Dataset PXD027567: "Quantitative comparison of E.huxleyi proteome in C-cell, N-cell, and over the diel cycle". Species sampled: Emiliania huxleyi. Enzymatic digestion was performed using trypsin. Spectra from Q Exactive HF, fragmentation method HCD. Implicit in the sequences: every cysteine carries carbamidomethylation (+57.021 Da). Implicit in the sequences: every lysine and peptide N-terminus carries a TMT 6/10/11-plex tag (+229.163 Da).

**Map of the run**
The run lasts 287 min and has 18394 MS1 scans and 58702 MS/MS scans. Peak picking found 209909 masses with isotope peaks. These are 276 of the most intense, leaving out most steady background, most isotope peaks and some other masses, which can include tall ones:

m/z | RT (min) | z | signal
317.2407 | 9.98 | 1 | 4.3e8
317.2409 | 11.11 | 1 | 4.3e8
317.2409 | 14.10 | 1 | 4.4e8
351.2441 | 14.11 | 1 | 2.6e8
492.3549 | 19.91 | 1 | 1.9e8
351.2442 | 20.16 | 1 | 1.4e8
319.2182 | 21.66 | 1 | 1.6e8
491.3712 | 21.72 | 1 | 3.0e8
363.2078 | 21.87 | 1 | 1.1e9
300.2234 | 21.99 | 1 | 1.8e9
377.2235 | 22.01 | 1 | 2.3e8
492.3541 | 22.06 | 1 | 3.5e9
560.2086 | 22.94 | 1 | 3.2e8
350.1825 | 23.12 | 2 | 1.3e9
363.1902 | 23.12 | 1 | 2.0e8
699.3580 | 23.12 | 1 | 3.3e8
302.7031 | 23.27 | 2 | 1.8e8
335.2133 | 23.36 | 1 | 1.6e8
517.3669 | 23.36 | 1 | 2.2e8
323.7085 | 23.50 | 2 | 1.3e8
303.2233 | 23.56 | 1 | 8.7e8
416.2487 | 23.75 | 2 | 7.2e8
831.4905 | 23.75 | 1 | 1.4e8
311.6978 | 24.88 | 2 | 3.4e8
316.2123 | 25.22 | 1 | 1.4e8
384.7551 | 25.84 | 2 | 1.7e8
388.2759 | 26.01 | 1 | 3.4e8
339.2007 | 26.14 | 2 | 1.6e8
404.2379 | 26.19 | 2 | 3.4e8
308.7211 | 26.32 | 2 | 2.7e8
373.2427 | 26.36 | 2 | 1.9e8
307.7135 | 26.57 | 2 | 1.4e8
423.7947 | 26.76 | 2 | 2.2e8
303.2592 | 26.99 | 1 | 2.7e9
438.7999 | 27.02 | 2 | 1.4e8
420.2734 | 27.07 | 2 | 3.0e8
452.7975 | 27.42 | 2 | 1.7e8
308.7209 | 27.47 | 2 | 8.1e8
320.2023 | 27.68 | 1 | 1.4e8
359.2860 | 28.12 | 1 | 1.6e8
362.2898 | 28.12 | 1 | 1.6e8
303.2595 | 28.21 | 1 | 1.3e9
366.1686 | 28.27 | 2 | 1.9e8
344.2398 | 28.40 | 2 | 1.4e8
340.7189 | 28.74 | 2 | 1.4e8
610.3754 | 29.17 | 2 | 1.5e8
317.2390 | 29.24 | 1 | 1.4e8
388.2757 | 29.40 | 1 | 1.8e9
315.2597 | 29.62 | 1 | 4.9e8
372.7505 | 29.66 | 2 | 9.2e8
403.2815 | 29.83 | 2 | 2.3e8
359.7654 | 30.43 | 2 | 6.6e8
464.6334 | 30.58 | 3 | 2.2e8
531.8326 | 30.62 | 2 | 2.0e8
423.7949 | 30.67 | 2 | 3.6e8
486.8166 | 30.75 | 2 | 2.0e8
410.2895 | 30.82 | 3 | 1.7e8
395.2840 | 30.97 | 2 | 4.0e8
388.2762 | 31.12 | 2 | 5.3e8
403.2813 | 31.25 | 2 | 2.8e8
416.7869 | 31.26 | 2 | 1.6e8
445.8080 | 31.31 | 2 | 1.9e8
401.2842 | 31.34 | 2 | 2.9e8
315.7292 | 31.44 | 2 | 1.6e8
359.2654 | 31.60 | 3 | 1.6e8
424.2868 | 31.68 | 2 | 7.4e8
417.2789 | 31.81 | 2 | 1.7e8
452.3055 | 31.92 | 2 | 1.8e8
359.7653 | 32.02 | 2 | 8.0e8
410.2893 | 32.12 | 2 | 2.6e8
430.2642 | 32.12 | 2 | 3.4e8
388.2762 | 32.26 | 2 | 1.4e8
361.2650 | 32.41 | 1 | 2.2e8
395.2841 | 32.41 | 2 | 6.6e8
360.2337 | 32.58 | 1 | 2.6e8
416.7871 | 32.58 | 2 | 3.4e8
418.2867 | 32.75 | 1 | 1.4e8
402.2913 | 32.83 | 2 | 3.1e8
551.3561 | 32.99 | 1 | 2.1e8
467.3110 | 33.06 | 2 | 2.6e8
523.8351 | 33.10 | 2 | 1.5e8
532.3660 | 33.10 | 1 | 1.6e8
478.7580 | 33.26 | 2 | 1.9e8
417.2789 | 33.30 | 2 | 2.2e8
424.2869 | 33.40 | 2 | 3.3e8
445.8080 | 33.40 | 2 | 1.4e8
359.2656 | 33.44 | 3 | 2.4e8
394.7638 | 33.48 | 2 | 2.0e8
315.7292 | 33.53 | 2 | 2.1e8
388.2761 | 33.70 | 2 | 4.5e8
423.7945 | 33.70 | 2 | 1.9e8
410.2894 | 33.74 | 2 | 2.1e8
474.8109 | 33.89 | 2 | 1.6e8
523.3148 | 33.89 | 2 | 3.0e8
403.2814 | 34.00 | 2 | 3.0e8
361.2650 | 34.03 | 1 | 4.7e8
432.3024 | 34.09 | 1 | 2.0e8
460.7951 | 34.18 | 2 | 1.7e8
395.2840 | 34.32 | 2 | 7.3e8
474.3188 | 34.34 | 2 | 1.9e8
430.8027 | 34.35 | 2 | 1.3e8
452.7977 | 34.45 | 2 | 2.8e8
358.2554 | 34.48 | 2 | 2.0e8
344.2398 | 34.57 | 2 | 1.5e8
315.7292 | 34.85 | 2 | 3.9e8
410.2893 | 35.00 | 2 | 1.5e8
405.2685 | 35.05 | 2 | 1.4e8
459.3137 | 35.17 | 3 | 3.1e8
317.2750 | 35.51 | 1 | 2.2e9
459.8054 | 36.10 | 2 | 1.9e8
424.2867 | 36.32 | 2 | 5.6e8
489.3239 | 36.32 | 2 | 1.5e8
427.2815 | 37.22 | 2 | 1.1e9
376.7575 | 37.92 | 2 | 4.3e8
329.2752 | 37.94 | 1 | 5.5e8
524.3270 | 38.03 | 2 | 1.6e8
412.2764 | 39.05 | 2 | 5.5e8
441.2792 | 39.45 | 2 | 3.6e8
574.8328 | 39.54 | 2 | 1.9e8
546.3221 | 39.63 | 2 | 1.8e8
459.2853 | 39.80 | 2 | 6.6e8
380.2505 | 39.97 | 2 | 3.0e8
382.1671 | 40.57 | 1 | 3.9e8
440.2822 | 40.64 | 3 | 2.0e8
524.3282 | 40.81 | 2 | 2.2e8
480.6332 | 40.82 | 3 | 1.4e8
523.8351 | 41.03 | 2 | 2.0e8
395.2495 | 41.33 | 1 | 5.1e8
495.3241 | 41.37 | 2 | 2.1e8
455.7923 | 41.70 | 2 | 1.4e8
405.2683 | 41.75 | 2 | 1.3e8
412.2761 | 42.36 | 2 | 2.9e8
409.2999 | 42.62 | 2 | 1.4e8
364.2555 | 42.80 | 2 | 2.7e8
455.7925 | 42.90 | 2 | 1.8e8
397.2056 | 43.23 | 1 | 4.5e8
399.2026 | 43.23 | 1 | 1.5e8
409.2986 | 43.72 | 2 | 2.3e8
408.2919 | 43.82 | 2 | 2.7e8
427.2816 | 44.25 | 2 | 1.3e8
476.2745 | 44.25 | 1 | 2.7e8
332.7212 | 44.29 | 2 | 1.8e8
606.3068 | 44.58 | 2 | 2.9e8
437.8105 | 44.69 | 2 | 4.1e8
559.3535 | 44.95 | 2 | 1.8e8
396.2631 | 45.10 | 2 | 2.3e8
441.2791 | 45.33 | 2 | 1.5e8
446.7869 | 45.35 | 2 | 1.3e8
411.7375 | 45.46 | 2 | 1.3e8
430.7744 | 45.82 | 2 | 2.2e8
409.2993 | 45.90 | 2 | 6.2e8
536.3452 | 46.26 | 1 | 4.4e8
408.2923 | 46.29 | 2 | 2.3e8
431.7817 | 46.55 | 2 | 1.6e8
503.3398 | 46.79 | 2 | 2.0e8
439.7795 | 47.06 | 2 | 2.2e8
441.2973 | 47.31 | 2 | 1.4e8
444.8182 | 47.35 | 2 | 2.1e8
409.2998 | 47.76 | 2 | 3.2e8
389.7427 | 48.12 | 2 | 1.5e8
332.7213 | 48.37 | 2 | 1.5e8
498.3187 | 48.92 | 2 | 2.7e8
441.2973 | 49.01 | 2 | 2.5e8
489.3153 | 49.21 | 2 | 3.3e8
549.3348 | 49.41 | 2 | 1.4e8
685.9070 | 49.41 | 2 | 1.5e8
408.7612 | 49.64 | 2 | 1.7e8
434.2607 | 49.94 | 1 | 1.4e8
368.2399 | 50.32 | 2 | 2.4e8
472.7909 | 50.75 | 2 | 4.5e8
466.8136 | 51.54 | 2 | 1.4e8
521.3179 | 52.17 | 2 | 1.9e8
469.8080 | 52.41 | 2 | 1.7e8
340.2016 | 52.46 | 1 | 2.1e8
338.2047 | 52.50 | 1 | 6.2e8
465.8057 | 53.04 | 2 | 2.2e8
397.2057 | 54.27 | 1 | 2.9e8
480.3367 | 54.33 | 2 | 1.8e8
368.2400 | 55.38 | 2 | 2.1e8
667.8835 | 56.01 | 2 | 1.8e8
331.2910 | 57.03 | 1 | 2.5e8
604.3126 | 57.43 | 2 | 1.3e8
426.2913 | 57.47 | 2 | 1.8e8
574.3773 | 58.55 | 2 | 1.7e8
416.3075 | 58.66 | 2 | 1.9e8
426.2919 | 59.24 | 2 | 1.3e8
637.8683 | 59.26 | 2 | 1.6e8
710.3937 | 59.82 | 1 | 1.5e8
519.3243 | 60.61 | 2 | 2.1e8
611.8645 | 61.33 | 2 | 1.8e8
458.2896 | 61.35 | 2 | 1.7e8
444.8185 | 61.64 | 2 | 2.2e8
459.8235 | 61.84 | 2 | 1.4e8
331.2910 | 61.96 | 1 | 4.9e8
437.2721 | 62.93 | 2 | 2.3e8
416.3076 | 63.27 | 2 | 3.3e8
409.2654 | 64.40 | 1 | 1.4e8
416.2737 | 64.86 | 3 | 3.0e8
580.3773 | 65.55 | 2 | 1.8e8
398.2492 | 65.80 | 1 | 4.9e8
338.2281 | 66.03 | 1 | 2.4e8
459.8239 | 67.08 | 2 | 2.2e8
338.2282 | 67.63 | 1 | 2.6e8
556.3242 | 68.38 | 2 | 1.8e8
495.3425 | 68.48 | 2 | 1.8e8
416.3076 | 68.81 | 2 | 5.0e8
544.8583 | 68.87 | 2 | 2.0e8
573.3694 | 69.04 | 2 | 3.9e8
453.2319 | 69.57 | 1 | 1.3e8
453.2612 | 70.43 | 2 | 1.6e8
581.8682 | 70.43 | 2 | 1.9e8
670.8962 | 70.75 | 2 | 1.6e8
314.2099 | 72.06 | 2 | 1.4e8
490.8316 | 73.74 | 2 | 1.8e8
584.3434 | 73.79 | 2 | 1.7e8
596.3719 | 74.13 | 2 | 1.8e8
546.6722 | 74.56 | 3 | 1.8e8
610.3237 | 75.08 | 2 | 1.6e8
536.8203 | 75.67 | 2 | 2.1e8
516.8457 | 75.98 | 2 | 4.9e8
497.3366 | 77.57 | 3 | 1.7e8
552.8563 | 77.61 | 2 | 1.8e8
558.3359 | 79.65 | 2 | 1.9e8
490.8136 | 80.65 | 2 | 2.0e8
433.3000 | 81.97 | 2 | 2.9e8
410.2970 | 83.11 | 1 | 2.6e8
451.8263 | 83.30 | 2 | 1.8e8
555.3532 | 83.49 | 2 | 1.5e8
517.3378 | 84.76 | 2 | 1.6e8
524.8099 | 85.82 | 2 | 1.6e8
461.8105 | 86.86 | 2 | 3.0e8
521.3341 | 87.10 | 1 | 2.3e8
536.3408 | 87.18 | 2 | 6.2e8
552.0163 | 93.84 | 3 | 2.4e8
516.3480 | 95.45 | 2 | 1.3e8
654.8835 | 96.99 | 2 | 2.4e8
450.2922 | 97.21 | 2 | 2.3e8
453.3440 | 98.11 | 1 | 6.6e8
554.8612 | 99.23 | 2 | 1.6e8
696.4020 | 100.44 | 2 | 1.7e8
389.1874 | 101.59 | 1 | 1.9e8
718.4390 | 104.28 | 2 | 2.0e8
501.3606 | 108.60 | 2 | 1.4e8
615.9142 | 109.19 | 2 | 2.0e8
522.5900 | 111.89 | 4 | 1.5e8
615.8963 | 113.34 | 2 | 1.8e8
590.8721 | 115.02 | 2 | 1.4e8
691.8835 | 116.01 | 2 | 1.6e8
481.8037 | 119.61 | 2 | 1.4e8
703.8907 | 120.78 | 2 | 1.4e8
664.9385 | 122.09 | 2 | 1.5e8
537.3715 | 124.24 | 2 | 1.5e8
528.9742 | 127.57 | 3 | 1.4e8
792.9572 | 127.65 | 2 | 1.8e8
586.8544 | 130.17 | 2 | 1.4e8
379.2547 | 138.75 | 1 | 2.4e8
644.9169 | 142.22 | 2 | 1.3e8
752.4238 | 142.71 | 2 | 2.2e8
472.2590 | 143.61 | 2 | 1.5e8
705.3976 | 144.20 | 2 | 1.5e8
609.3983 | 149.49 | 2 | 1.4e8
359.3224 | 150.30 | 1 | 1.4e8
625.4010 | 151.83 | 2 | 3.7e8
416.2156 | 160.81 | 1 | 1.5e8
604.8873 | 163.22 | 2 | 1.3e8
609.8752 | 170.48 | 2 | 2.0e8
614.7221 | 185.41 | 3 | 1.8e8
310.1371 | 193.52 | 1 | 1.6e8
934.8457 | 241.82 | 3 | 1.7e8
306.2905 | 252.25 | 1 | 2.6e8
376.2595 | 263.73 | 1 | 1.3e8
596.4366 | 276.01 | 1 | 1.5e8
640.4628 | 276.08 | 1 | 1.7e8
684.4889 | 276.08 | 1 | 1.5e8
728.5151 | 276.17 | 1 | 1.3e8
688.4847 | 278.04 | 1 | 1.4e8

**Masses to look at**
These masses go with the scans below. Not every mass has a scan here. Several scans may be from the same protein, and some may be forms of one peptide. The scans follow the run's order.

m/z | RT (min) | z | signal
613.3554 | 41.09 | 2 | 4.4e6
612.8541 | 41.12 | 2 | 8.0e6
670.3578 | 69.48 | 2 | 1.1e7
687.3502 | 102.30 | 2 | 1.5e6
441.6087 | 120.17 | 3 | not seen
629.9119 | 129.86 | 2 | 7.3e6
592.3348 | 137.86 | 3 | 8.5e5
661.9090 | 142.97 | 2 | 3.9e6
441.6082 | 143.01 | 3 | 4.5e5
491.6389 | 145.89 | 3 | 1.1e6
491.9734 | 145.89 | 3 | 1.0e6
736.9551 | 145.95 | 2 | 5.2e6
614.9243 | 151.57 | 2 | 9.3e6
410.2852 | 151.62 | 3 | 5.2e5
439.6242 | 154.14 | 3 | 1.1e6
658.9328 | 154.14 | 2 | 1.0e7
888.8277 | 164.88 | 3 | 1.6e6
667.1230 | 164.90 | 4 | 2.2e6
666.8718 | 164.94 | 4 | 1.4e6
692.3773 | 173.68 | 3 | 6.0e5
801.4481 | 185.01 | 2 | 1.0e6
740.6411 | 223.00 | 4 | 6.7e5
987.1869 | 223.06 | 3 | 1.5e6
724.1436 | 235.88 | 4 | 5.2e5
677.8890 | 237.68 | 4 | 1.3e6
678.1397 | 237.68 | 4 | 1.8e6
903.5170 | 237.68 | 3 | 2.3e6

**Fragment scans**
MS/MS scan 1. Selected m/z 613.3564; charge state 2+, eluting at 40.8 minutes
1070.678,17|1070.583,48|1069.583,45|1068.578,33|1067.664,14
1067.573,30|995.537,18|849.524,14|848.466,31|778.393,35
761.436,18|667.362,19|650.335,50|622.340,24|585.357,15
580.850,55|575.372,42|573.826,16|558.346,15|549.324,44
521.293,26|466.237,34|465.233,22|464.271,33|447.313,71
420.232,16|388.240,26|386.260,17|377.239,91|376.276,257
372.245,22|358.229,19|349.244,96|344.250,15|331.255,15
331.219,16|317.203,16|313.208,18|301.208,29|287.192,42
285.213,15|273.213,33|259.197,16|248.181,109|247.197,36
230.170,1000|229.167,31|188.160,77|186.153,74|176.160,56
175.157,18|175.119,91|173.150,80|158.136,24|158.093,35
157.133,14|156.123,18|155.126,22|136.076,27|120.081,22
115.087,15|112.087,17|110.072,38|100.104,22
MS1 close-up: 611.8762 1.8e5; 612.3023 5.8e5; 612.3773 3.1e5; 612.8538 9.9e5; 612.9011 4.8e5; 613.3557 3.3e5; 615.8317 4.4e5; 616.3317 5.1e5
Identified fragments: y1 at 376.28, y2 at 447.31, y3 at 575.37, y5 at 761.44, y6 at 848.47, b1 at 377.24, b2 at 464.27, b3 at 521.29, b4 at 650.34, b5 at 778.39, y3-NH3 at 558.35, a1 at 349.24, a4 at 622.34, F immonium at 120.08, tag ion at 230.17
Sequence: FSGEQAK picked at isotope +1
ID confidence: 99%
From: Hypothetical chloroplast RF39 (ycf39, Q4G340)

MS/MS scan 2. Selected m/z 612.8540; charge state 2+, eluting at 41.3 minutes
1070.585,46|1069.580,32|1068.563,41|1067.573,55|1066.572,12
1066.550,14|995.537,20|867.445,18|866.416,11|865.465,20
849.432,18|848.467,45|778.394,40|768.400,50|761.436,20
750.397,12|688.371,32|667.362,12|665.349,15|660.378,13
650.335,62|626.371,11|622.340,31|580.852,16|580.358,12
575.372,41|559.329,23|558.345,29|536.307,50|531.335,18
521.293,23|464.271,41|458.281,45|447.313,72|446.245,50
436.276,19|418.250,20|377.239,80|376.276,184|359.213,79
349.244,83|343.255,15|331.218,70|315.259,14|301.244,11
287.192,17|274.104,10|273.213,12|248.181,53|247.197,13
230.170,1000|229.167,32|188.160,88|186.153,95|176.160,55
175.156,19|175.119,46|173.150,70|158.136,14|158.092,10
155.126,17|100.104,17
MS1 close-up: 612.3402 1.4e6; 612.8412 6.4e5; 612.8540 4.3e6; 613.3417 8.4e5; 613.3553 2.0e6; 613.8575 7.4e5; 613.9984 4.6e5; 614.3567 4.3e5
Identified fragments: y1 at 376.28, y2 at 447.31, y3 at 575.37, y5 at 761.44, y6 at 848.47, b1 at 377.24, b2 at 464.27, b3 at 521.29, b4 at 650.34, b5 at 778.39, b6 at 849.43, y3-NH3 at 558.35, a1 at 349.24, a2 at 436.28, a4 at 622.34, a5 at 750.40, int(SGE) at 274.10, tag ion at 230.17
Sequence: FSGEQAK
ID confidence: 99%
From: Hypothetical chloroplast RF39 (ycf39, Q4G340)

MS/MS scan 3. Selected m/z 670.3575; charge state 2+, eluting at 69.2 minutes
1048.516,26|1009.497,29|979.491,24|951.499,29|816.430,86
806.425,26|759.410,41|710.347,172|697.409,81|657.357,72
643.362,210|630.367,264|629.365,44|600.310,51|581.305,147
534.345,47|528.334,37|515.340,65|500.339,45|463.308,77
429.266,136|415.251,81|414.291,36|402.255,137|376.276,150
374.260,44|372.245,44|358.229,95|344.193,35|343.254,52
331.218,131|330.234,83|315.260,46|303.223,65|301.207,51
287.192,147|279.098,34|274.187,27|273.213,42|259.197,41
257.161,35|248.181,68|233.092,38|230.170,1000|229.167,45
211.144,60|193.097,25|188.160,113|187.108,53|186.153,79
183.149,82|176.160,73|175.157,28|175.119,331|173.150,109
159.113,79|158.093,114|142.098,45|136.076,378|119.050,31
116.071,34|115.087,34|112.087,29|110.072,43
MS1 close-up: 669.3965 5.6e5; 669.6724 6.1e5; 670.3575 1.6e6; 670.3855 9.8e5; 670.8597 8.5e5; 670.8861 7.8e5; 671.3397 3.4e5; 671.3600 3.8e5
Identified fragments: y1 at 175.12, y2 at 274.19, y5 at 581.31, y6 at 710.35, y9 at 1009.50, b1 at 331.22, b2 at 402.26, b3 at 515.34, b4 at 630.37, b5 at 759.41, b6 at 816.43, b7 at 979.49, y1-NH3 at 158.09, y2-NH3 at 257.16, y3-NH3 at 344.19, b8-H2O at 1048.52, a1 at 303.22, a2 at 374.26, a7 at 951.50, R-NH3 immonium at 112.09, Y immonium at 136.08, tag ion at 230.17
Sequence: TALDEGYSVR
ID confidence: 99%
From: Hypothetical chloroplast RF39 (ycf39, Q4G340)
Probably mixed in: GAGLDYASK, charge 2, m/z 670.39; its peaks: b2 at 358.23, y1 at 376.28, b3 at 415.25, y2 at 463.31, b4 at 528.33, y3 at 534.35, b5 at 643.36, y4 at 697.41, b6 at 806.43

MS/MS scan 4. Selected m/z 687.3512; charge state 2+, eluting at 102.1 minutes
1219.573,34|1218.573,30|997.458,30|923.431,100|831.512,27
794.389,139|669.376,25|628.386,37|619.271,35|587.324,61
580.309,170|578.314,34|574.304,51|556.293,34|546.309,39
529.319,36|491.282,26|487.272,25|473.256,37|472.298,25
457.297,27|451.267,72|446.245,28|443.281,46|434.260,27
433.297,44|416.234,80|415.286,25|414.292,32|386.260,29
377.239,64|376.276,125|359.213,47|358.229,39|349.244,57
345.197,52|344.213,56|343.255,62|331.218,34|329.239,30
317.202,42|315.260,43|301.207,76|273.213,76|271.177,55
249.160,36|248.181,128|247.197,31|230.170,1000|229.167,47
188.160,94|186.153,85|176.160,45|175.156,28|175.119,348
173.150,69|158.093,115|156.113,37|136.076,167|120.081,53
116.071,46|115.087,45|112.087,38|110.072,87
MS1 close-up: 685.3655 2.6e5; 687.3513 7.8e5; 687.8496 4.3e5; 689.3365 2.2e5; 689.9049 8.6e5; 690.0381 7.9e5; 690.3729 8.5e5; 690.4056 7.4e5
Identified fragments: y1 at 175.12, y3 at 451.27, y4 at 580.31, y9 at 997.46, b1 at 377.24, b2 at 434.26, b3 at 491.28, b4 at 578.31, b6 at 794.39, b7 at 923.43, y1-NH3 at 158.09, y2-NH3 at 271.18, a1 at 349.24, R-NH3 immonium at 112.09, F immonium at 120.08, Y immonium at 136.08, tag ion at 230.17
Sequence: FGGSTDEYLR
ID confidence: 99%
From: 3-phosphoshikimate 1-carboxyvinyltransferase (AROM, R1G2X4)

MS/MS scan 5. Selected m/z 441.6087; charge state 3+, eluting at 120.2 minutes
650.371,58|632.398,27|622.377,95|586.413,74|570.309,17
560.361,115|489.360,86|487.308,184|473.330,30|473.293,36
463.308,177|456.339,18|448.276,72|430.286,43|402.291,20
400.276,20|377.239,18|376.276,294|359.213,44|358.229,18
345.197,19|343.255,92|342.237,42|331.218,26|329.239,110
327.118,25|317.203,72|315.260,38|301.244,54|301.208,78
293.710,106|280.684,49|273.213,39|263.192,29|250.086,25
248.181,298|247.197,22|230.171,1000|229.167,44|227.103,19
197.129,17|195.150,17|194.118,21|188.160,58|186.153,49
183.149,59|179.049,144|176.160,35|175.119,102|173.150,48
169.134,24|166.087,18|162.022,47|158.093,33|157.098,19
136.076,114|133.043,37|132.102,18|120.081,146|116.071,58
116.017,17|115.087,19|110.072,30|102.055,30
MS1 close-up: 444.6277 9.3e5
Identified fragments: y1 at 376.28, y2 at 463.31, y3 at 560.36, y3^2+ at 280.68, b1 at 317.20, b2 at 430.29, b3 at 487.31, b4 at 650.37, a2 at 402.29, a4 at 622.38, Y immonium at 136.08, tag ion at 230.17
Sequence: SLGYLPSK
ID confidence: 90%
From: 3-phosphoshikimate 1-carboxyvinyltransferase (AROM, R1G2X4)

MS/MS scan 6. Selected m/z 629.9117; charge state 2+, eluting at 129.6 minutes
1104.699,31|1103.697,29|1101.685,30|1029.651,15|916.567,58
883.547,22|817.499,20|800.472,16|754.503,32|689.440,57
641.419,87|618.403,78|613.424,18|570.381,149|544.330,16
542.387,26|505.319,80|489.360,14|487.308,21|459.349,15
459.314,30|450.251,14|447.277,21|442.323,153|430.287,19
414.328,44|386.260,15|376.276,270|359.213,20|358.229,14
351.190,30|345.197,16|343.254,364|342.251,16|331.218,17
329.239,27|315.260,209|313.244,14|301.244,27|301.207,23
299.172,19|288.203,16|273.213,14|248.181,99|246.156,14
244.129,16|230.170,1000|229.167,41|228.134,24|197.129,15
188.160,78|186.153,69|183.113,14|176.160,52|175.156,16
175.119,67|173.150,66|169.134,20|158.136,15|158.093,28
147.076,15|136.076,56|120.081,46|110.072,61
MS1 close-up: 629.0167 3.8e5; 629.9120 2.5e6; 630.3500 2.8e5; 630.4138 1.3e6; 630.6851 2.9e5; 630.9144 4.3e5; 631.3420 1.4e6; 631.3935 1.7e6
Identified fragments: y1 at 376.28, y2 at 505.32, y3 at 618.40, y4 at 689.44, y5 at 817.50, y6 at 916.57, b1 at 343.25, b2 at 442.32, b3 at 570.38, b4 at 641.42, b5 at 754.50, b6 at 883.55, y2-H2O at 487.31, y5-NH3 at 800.47, a1 at 315.26, a2 at 414.33, a3 at 542.39, a4 at 613.42, int(VQ) at 228.13, int(VQA) at 299.17, tag ion at 230.17
Sequence: LVQALEK
ID confidence: 99%
From: Hypothetical chloroplast RF39 (ycf39, Q4G340)

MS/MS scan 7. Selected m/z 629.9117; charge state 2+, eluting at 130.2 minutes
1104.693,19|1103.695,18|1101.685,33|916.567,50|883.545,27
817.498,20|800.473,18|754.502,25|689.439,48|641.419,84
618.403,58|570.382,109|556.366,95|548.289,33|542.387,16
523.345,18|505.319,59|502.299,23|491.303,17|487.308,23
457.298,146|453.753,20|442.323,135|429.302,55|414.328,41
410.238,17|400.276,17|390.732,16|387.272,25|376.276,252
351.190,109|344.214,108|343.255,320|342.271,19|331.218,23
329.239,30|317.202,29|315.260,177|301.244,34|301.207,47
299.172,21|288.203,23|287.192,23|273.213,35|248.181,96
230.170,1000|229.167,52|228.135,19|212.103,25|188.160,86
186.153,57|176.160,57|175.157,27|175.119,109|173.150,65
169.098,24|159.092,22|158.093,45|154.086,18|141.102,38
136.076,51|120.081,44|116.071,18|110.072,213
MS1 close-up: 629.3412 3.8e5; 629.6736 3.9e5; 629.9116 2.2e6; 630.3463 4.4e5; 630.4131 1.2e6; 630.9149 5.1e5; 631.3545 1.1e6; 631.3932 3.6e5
Same precursor as scan 6. The peaks in common include that scan's b5, b6, y1, y2, y3, y4, y5 and y6.
Identified fragments: y1 at 376.28, y2 at 505.32, y3 at 618.40, y4 at 689.44, y5 at 817.50, y6 at 916.57, b1 at 343.26, b2 at 442.32, b3 at 570.38, b4 at 641.42, b5 at 754.50, b6 at 883.55, y2-H2O at 487.31, y5-NH3 at 800.47, a1 at 315.26, a2 at 414.33, a3 at 542.39, int(VQA) at 299.17, tag ion at 230.17
Sequence: LVQALEK
ID confidence: 99%
From: Hypothetical chloroplast RF39 (ycf39, Q4G340)

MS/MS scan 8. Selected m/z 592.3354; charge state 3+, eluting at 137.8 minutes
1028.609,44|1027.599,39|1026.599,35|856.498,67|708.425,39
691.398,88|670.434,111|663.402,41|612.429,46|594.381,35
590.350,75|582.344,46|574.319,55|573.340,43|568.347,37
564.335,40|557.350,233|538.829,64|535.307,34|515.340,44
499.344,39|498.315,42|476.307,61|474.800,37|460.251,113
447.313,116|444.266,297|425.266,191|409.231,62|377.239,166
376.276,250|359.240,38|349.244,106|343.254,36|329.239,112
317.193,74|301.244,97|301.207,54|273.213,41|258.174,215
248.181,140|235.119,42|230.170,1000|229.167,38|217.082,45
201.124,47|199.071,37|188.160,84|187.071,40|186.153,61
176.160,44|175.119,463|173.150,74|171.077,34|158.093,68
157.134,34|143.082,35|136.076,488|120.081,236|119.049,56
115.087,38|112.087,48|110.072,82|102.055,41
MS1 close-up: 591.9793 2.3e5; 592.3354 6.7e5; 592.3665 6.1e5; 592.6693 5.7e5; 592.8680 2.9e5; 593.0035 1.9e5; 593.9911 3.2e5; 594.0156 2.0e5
Identified fragments: y1 at 175.12, y4 at 515.34, y4^2+ at 258.17, y8^2+ at 460.25, b1 at 329.24, b2 at 444.27, b3 at 557.35, b4 at 670.43, b6 at 856.50, y1-NH3 at 158.09, y4-NH3 at 498.32, a1 at 301.24, R-NH3 immonium at 112.09, tag ion at 230.17
Sequence: VDLLADTSTDAIRR
ID confidence: 90%
From: 3-phosphoshikimate 1-carboxyvinyltransferase (AROM, R1G2X4)

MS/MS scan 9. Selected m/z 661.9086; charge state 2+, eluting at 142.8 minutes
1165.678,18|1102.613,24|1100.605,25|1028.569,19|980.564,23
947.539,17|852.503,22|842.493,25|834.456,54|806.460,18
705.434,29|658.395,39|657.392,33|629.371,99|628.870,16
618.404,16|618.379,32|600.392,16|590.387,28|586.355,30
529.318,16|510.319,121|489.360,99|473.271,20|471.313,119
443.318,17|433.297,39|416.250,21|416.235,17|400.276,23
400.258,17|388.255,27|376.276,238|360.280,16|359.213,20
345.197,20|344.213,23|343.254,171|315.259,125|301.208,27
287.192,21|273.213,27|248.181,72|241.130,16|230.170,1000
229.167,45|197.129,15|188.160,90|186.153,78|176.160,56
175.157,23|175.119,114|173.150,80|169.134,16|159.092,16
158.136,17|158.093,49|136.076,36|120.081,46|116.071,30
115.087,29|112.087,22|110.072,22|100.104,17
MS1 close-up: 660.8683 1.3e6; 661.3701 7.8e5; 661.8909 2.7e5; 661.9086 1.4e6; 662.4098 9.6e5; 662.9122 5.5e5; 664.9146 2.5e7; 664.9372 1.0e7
Identified fragments: y1 at 376.28, y2 at 489.36, y3 at 618.40, y4 at 705.43, y5 at 852.50, y6 at 980.56, b1 at 343.25, b2 at 471.31, b3 at 618.38, b5 at 834.46, b6 at 947.54, y3-H2O at 600.39, y4-H2O^2+ at 344.21, a1 at 315.26, a2 at 443.32, a3 at 590.39, a5 at 806.46, F immonium at 120.08, tag ion at 230.17
Sequence: LQFSEIK
ID confidence: 90%
From: Hypothetical chloroplast RF39 (ycf39, Q4G340)

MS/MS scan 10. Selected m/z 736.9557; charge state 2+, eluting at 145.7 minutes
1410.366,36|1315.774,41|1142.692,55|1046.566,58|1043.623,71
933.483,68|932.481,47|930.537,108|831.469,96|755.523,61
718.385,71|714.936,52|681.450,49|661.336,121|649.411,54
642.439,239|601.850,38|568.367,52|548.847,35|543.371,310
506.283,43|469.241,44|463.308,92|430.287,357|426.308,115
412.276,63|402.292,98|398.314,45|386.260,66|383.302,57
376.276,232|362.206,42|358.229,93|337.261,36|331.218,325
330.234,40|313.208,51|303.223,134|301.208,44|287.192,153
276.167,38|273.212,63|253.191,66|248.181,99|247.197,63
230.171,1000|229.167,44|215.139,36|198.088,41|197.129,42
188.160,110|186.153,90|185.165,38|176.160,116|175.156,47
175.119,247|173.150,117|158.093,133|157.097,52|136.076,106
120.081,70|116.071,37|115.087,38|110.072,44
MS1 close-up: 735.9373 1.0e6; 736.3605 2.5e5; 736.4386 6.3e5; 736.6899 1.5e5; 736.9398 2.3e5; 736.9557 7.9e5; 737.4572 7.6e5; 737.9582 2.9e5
Identified fragments: y1 at 175.12, y8 at 718.39, y9 at 831.47, y10 at 930.54, y11 at 1043.62, y12 at 1142.69, b1 at 331.22, b2 at 430.29, b3 at 543.37, b4 at 642.44, b5 at 755.52, y1-NH3 at 158.09, b2-H2O at 412.28, a1 at 303.22, a2 at 402.29, tag ion at 230.17
Sequence: TVLVIGGTGTLGR
ID confidence: 99%
From: Hypothetical chloroplast RF39 (ycf39, Q4G340)

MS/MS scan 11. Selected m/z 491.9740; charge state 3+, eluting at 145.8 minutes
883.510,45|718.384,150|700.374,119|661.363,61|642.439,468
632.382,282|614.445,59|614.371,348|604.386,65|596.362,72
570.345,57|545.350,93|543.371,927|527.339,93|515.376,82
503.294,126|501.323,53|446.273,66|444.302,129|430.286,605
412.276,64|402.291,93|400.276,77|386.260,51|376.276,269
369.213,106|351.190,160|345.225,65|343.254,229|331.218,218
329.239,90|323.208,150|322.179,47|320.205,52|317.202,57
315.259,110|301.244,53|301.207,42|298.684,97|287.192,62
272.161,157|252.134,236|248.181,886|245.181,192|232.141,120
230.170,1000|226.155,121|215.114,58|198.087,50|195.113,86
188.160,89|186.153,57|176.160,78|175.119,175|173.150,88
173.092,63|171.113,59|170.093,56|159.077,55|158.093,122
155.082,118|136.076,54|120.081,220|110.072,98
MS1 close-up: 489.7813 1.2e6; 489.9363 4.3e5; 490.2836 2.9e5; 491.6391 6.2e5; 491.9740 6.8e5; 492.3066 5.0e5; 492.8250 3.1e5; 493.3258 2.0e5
Identified fragments: y1 at 175.12, y2 at 232.14, y3 at 345.23, y4 at 446.27, y5 at 503.29, y7 at 661.36, y8 at 718.38, b1 at 331.22, b2 at 430.29, b3 at 543.37, b4 at 642.44, y1-NH3 at 158.09, y2-NH3 at 215.11, y7-H2O^2+ at 322.18, y8-H2O at 700.37, b2-H2O at 412.28, a2 at 402.29, a3 at 515.38, a4 at 614.45, int(GTL) at 272.16, tag ion at 230.17
Sequence: TVLVIGGTGTLGR picked at isotope +1
ID confidence: 99%
From: Hypothetical chloroplast RF39 (ycf39, Q4G340)

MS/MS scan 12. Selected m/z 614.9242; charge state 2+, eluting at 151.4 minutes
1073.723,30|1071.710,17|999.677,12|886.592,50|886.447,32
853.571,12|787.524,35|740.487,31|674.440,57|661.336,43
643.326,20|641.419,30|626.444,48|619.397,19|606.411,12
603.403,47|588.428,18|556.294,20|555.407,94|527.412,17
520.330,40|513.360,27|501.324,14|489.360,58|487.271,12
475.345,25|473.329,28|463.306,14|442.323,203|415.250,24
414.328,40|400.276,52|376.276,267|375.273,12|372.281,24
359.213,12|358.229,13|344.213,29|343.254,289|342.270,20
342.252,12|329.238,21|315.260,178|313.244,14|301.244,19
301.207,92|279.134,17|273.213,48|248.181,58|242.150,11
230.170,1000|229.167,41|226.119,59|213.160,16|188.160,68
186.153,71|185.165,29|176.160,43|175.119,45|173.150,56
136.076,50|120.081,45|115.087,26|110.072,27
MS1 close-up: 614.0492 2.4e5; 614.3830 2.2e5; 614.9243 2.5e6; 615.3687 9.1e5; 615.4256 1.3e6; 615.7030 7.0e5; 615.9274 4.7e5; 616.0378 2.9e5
Identified fragments: y1 at 376.28, y2 at 489.36, y3 at 603.40, y4 at 674.44, y5 at 787.52, y6 at 886.59, b1 at 343.25, b2 at 442.32, b3 at 555.41, b4 at 626.44, b5 at 740.49, b6 at 853.57, a1 at 315.26, a2 at 414.33, a3 at 527.41, p-NH3^2+ at 606.41, tag ion at 230.17
Sequence: IVIANLK
ID confidence: 85%
From: Hypothetical chloroplast RF39 (ycf39, Q4G340)
Probably mixed in: GAESSPQLLIVGSK, charge 3, m/z 615.37; its peaks: b2 at 358.23, y2 at 463.31, b3 at 487.27, y3 at 520.33, y4 at 619.40, b5 at 661.34, b7 at 886.45

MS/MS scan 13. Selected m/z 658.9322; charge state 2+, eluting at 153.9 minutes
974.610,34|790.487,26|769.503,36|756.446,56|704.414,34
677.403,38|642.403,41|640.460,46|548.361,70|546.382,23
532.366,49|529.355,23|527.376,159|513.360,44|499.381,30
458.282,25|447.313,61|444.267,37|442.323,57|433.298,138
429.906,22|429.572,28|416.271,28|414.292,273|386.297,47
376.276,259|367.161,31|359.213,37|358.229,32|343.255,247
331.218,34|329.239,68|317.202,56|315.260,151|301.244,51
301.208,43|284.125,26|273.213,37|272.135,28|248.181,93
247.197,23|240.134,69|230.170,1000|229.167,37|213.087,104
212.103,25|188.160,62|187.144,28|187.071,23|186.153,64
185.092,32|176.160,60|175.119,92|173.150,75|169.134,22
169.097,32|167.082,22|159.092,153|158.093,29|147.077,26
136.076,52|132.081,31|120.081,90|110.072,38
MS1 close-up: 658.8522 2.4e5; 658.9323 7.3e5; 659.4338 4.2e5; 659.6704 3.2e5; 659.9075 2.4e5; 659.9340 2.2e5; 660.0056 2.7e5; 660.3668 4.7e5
Identified fragments: y1 at 376.28, y2 at 447.31, y3 at 548.36, y4 at 677.40, y5 at 790.49, y7 at 974.61, b1 at 343.26, b2 at 414.29, b3 at 527.38, b4 at 640.46, b5 at 769.50, a1 at 315.26, a2 at 386.30, a3 at 499.38, tag ion at 230.17
Sequence: LALIETAK
ID confidence: 99%
From: Hypothetical chloroplast RF39 (ycf39, Q4G340)

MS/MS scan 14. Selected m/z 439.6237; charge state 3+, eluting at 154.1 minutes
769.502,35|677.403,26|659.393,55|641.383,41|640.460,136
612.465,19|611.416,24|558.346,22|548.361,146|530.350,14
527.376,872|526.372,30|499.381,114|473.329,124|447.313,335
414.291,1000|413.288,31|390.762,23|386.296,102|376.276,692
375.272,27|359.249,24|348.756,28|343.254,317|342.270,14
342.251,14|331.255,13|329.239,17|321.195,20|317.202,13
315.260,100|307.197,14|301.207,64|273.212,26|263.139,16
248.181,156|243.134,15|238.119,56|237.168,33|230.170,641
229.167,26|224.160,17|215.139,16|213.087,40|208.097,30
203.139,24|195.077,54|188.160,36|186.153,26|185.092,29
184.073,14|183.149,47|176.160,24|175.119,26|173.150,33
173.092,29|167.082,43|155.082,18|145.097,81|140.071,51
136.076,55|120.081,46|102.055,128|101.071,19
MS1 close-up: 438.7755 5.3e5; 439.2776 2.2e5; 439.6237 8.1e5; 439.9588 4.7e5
The same neutral mass as scan 13, in a different charge state and at about the same time. The peaks in common include scan 13's b2, b3, b4, b5, y1, y2, y3 and y4.
Identified fragments: y1 at 376.28, y2 at 447.31, y2^2+ at 224.16, y3 at 548.36, y4 at 677.40, b1 at 343.25, b2 at 414.29, b3 at 527.38, b4 at 640.46, b5 at 769.50, y1-NH3 at 359.25, y3-H2O at 530.35, y4-H2O at 659.39, a1 at 315.26, a2 at 386.30, a3 at 499.38, a4 at 612.47, int(TA-CO) at 145.10, int(TA-H2O) at 155.08, int(TA) at 173.09, int(IE-CO) at 215.14, int(IE) at 243.13, E immonium at 102.06, tag ion at 230.17
Sequence: LALIETAK
ID confidence: 99%
From: Hypothetical chloroplast RF39 (ycf39, Q4G340)

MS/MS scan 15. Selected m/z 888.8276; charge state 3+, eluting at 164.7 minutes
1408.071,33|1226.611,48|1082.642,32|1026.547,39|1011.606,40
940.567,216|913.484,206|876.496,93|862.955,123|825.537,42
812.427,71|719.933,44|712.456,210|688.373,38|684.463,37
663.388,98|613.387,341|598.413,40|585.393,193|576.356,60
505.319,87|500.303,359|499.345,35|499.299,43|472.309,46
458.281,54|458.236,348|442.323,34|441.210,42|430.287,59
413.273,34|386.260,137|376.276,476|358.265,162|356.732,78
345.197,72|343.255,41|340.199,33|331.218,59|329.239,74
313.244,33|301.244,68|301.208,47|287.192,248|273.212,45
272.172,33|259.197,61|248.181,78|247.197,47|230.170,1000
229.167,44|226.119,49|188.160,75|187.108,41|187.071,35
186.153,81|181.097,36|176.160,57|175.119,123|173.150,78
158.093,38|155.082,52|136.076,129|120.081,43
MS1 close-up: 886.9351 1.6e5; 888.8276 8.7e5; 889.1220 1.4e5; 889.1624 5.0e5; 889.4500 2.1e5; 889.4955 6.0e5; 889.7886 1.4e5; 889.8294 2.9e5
Identified fragments: y1 at 376.28, y2 at 505.32, y3 at 576.36, y4 at 663.39, y6 at 913.48, y9 at 1226.61, y14^2+ at 862.96, y17^2+ at 1026.55, b1 at 287.19, b2 at 386.26, b3 at 500.30, b4 at 613.39, b5 at 712.46, b6 at 825.54, b7 at 940.57, b8 at 1011.61, b9 at 1082.64, b12^2+ at 719.93, b15^2+ at 876.50, a1 at 259.20, a2 at 358.27, a3 at 472.31, a4 at 585.39, a5 at 684.46, int(DA) at 187.07, Y immonium at 136.08, tag ion at 230.17
Sequence: GVNIVIDAATVRPTDSYSAEK
ID confidence: 99%
From: Hypothetical chloroplast RF39 (ycf39, Q4G340)

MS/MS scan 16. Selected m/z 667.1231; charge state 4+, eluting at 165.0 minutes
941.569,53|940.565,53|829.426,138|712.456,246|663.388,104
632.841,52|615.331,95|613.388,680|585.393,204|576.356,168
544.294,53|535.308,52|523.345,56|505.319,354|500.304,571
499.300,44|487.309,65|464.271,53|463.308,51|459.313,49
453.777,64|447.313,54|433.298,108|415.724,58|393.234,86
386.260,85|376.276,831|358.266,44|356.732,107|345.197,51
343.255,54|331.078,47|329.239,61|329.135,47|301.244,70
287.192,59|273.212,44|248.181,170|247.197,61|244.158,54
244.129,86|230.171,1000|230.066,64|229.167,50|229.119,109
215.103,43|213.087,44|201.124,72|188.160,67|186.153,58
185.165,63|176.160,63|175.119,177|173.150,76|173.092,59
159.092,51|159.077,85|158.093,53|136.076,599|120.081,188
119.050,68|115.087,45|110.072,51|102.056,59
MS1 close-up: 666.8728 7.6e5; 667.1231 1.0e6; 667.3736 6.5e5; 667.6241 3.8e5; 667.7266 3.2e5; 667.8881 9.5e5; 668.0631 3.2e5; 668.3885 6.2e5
Identified fragments: y1 at 376.28, y2 at 505.32, y3 at 576.36, y4 at 663.39, b1 at 287.19, b2 at 386.26, b3 at 500.30, b4 at 613.39, b5 at 712.46, b7 at 940.57, y2-H2O at 487.31, y2-H2O^2+ at 244.16, a2 at 358.27, a4 at 585.39, int(SA) at 159.08, int(AT) at 173.09, int(TV) at 201.12, int(ID) at 229.12, int(AAT) at 244.13, E immonium at 102.06, Y immonium at 136.08, tag ion at 230.17, b7 isotope at 941.57
Sequence: GVNIVIDAATVRPTDSYSAEK picked at isotope +1
ID confidence: 99%
From: Hypothetical chloroplast RF39 (ycf39, Q4G340)

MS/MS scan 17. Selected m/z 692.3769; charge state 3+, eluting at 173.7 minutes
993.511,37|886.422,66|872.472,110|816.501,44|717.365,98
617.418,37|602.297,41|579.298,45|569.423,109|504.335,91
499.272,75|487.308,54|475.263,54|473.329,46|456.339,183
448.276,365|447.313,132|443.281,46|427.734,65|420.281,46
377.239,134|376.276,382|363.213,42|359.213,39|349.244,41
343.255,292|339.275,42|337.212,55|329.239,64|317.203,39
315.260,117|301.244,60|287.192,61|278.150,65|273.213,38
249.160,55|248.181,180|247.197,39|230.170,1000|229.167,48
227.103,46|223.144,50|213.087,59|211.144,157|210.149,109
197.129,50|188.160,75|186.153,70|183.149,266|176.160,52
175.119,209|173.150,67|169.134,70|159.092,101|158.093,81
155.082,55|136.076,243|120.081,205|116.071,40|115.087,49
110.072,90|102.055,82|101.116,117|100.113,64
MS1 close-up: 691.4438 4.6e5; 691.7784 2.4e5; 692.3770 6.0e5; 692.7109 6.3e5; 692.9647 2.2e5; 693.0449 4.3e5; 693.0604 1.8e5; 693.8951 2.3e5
Identified fragments: y1 at 175.12, y5 at 475.26, y8 at 717.37, y10 at 993.51, b1 at 377.24, b2 at 448.28, b6 at 872.47, y1-NH3 at 158.09, a1 at 349.24, a2 at 420.28, E immonium at 102.06, F immonium at 120.08, Y immonium at 136.08, tag ion at 230.17
Sequence: FAPPTEPLYLGNAGTAAR
ID confidence: 90%
From: 3-phosphoshikimate 1-carboxyvinyltransferase (AROM, R1G2X4)

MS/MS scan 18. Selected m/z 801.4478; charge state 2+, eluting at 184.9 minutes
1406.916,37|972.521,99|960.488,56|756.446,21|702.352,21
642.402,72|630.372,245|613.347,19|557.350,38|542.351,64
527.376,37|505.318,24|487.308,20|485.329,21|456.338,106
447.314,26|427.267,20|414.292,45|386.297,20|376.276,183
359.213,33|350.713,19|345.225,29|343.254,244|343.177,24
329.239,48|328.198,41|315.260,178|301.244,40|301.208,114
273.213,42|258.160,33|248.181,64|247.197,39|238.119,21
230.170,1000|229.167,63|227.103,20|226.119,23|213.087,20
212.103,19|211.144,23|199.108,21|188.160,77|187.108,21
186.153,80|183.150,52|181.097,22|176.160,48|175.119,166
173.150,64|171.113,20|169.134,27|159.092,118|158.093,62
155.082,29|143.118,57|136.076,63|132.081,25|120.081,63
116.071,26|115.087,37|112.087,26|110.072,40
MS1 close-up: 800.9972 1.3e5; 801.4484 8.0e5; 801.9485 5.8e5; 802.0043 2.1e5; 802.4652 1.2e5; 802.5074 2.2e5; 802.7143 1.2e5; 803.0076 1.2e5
Identified fragments: y1 at 175.12, y3 at 345.23, y5 at 630.37, y8 at 960.49, b1 at 343.25, b2 at 456.34, b3 at 527.38, b4 at 642.40, b5 at 756.45, b7 at 972.52, y1-NH3 at 158.09, y3-NH3 at 328.20, y4-NH3 at 427.27, y5-NH3 at 613.35, a1 at 315.26, int(WVG) at 343.18, R-NH3 immonium at 112.09, W immonium at 159.09, tag ion at 230.17
Sequence: LLADNTDWVGIR
ID confidence: 99%
From: 3-phosphoshikimate 1-carboxyvinyltransferase (AROM, R1G2X4)

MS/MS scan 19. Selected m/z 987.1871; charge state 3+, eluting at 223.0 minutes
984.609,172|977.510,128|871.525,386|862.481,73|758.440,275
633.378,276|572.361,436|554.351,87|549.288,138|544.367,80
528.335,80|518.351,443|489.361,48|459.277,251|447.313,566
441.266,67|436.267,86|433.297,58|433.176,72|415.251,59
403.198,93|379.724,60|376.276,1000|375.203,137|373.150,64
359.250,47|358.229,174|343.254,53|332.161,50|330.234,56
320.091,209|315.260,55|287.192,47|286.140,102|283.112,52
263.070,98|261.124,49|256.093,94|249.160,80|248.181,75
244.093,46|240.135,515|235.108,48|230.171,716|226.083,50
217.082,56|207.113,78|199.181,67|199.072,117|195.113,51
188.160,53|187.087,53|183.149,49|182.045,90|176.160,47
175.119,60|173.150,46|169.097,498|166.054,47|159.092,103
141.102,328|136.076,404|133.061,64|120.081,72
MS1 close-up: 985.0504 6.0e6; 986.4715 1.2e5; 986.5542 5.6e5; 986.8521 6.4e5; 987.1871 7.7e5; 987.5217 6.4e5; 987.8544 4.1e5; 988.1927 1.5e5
Identified fragments: y1 at 376.28, y2 at 447.31, y3 at 518.35, y4 at 633.38, y6 at 862.48, y7 at 977.51, b1 at 358.23, b2 at 459.28, b3 at 572.36, b4 at 758.44, b5 at 871.53, b6 at 984.61, y1-NH3 at 359.25, b2-H2O at 441.27, b3-H2O at 554.35, a1 at 330.23, a3 at 544.37, int(PA-CO) at 141.10, int(PA) at 169.10, int(DT-H2O) at 199.07, int(AY-CO) at 207.11, int(DT) at 217.08, int(AY) at 235.11, int(PAA) at 240.14, int(QD) at 244.09, int(YP) at 261.12, int(DM(ox)) at 263.07, int(LGD) at 286.14, int(GDM(ox)) at 320.09, int(YPA) at 332.16, int(YPAA) at 403.20, int(LGDM(ox)) at 433.18, Y immonium at 136.08, W immonium at 159.09, tag ion at 230.17
Sequence: QTIWLLGDM(ox)YPAAYIDTQDAAK picked at isotope +1
ID confidence: 98%
From: Hypothetical chloroplast RF39 (ycf39, Q4G340)

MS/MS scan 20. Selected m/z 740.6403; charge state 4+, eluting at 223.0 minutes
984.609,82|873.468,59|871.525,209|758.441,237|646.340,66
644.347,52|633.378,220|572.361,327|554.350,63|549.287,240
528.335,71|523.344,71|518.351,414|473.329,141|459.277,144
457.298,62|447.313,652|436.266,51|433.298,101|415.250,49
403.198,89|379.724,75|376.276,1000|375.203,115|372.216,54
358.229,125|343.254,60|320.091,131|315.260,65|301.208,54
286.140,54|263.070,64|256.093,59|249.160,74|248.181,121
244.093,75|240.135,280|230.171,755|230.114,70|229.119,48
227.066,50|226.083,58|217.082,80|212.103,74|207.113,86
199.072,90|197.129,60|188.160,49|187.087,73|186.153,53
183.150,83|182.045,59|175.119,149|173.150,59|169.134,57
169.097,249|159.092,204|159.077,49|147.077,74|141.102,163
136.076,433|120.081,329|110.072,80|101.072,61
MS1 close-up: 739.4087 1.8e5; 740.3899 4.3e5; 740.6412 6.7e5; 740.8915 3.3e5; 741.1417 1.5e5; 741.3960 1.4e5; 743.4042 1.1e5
Identified fragments: y1 at 376.28, y2 at 447.31, y3 at 518.35, y4 at 633.38, b1 at 358.23, b2 at 459.28, b3 at 572.36, b4 at 758.44, b5 at 871.53, b6 at 984.61, y5-H2O^2+ at 372.22, b3-H2O at 554.35, int(PA-CO) at 141.10, int(PA) at 169.10, int(DT-H2O) at 199.07, int(TQ-H2O) at 212.10, int(DT) at 217.08, int(ID) at 229.12, int(TQ) at 230.11, int(PAA) at 240.14, int(QD) at 244.09, int(DM(ox)) at 263.07, int(LGD) at 286.14, int(GDM(ox)) at 320.09, int(YPAA) at 403.20, Q immonium at 101.07, Y immonium at 136.08, W immonium at 159.09, tag ion at 230.17
Sequence: QTIWLLGDM(ox)YPAAYIDTQDAAK picked at isotope +1
ID confidence: 85%
From: Hypothetical chloroplast RF39 (ycf39, Q4G340)

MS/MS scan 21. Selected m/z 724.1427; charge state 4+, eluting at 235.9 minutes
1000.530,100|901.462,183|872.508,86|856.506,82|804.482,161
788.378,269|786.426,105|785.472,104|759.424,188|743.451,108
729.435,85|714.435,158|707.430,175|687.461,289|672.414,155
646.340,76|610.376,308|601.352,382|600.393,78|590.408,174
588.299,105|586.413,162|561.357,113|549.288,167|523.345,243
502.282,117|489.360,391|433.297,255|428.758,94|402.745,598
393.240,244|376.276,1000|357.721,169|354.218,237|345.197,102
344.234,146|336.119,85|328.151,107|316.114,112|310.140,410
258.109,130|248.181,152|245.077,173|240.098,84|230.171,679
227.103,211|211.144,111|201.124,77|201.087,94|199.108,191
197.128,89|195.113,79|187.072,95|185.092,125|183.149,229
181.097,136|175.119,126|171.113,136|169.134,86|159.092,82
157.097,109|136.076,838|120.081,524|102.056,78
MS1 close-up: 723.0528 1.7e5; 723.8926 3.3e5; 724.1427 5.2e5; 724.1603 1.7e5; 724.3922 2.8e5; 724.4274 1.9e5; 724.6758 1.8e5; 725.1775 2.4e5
Identified fragments: y1 at 376.28, y2 at 523.35, y3 at 610.38, y4 at 707.43, y4^2+ at 354.22, y5 at 804.48, y5^2+ at 402.75, b1 at 345.20, b3 at 588.30, b5 at 788.38, b6 at 901.46, b7 at 1000.53, int(GAE-H2O) at 240.10, int(GAE) at 258.11, int(PET-H2O) at 310.14, int(PET) at 328.15, int(YGD) at 336.12, E immonium at 102.06, F immonium at 120.08, Y immonium at 136.08, W immonium at 159.09, tag ion at 230.17
Sequence: DWGAELVYGDLSLPETIPPSFK picked at isotope +1
ID confidence: 90%
From: Hypothetical chloroplast RF39 (ycf39, Q4G340)

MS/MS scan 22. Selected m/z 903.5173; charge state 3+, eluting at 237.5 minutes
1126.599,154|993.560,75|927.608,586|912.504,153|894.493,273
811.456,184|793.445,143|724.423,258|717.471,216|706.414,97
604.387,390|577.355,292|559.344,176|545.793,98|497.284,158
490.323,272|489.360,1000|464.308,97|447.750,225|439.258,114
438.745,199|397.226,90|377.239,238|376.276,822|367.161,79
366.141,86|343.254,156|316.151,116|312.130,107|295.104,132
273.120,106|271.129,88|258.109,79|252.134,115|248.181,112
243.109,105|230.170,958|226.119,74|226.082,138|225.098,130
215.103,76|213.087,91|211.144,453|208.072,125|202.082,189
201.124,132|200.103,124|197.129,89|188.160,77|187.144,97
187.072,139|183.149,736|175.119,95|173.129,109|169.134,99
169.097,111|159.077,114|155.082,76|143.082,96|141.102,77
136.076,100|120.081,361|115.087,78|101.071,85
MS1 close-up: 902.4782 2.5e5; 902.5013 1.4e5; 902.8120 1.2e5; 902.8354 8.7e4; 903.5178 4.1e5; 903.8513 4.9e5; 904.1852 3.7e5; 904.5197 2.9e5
Identified fragments: y1 at 376.28, y2 at 489.36, y3 at 604.39, y4 at 717.47, y6 at 927.61, y6^2+ at 464.31, b1 at 377.24, b2 at 490.32, b3 at 577.36, b4 at 724.42, b5 at 811.46, b6 at 912.50, b8 at 1126.60, b3-H2O at 559.34, b4-H2O at 706.41, b5-H2O at 793.45, b6-H2O at 894.49, b7-H2O at 993.56, int(AA-CO) at 115.09, int(AA) at 143.08, int(SA) at 159.08, int(IS-CO) at 173.13, int(IP-CO) at 183.15, int(DA) at 187.07, int(AQ) at 200.10, int(IS) at 201.12, int(NS) at 202.08, int(IP) at 211.14, int(VD) at 215.10, int(QN) at 243.11, int(DAA) at 258.11, int(NSA) at 273.12, int(TVD) at 316.15, int(PLLD) at 439.26, Q immonium at 101.07, F immonium at 120.08, tag ion at 230.17
Sequence: FISFSTVDAAQNSAIPLLDLK
ID confidence: 99%
From: Hypothetical chloroplast RF39 (ycf39, Q4G340)

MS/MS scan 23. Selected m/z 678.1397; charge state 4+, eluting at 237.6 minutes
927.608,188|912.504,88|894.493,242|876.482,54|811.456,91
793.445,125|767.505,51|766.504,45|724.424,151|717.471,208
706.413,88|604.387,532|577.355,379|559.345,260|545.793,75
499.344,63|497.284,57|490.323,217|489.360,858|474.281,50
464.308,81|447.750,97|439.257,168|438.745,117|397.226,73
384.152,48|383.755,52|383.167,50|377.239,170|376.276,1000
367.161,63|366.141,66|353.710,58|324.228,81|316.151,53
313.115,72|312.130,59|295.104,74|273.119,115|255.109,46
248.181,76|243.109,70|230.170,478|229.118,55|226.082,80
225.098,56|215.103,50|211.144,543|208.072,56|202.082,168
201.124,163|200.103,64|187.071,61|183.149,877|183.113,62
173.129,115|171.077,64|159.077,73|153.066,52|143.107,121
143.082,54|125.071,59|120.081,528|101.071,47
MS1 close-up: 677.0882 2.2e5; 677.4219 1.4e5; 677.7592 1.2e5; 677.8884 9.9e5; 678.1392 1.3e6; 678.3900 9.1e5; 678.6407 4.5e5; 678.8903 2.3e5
Identified fragments: y1 at 376.28, y2 at 489.36, y3 at 604.39, y4 at 717.47, y6 at 927.61, y6^2+ at 464.31, b1 at 377.24, b2 at 490.32, b3 at 577.36, b4 at 724.42, b5 at 811.46, b6 at 912.50, b3-H2O at 559.35, b4-H2O at 706.41, b5-H2O at 793.45, b6-H2O at 894.49, int(AA) at 143.08, int(SA) at 159.08, int(IS-CO) at 173.13, int(IS-H2O) at 183.11, int(IP-CO) at 183.15, int(DA) at 187.07, int(AQ) at 200.10, int(IS) at 201.12, int(NS) at 202.08, int(IP) at 211.14, int(VD) at 215.10, int(LD) at 229.12, int(QN) at 243.11, int(NSA-H2O) at 255.11, int(NSA) at 273.12, int(TVD) at 316.15, int(IPL) at 324.23, int(PLLD) at 439.26, Q immonium at 101.07, F immonium at 120.08, tag ion at 230.17
Sequence: FISFSTVDAAQNSAIPLLDLK picked at isotope +1
ID confidence: 99%
From: Hypothetical chloroplast RF39 (ycf39, Q4G340)

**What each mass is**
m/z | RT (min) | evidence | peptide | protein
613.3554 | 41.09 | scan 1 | FSGEQAK picked at isotope +1 | ycf39
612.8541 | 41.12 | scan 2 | FSGEQAK | ycf39
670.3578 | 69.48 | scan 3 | TALDEGYSVR | ycf39
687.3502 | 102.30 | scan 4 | FGGSTDEYLR | AROM
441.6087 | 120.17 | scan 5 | SLGYLPSK | AROM
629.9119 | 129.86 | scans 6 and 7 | LVQALEK | ycf39
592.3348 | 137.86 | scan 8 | VDLLADTSTDAIRR | AROM
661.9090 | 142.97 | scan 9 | LQFSEIK | ycf39
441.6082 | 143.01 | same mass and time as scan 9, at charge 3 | LQFSEIK | ycf39
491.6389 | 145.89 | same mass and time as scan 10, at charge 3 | TVLVIGGTGTLGR | ycf39
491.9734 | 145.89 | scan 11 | TVLVIGGTGTLGR picked at isotope +1 | ycf39
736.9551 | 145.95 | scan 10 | TVLVIGGTGTLGR | ycf39
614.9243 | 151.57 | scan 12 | IVIANLK | ycf39
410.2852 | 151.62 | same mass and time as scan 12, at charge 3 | IVIANLK | ycf39
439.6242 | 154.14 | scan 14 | LALIETAK | ycf39
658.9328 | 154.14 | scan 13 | LALIETAK | ycf39
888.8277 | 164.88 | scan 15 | GVNIVIDAATVRPTDSYSAEK | ycf39
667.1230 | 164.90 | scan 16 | GVNIVIDAATVRPTDSYSAEK picked at isotope +1 | ycf39
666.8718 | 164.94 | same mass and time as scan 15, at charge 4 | GVNIVIDAATVRPTDSYSAEK | ycf39
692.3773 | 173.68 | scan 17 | FAPPTEPLYLGNAGTAAR | AROM
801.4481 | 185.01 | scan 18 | LLADNTDWVGIR | AROM
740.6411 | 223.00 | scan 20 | QTIWLLGDM(ox)YPAAYIDTQDAAK picked at isotope +1 | ycf39
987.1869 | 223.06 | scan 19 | QTIWLLGDM(ox)YPAAYIDTQDAAK picked at isotope +1 | ycf39
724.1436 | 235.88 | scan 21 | DWGAELVYGDLSLPETIPPSFK picked at isotope +1 | ycf39
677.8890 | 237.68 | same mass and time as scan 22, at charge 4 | FISFSTVDAAQNSAIPLLDLK | ycf39
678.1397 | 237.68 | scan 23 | FISFSTVDAAQNSAIPLLDLK picked at isotope +1 | ycf39
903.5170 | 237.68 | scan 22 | FISFSTVDAAQNSAIPLLDLK | ycf39

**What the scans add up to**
- Scans 1, 2, 3, 6, 7, 9, 10, 11, 12, 13, 14, 15, 16, 19, 20, 21, 22 and 23: 11 peptides of Hypothetical chloroplast RF39 (ycf39, Q4G340). These scans cover residues 2-14, 19-28, 42-84, 91-98, 105-125, 128-134, 163-191, 219-225 and 254-260 of its 306 residues.
- Scans 4, 5, 8, 17 and 18: 5 peptides of 3-phosphoshikimate 1-carboxyvinyltransferase (AROM, R1G2X4). These scans cover residues 471-488, 997-1010, 1037-1046, 1191-1198 and 1250-1261 of its 1439 residues.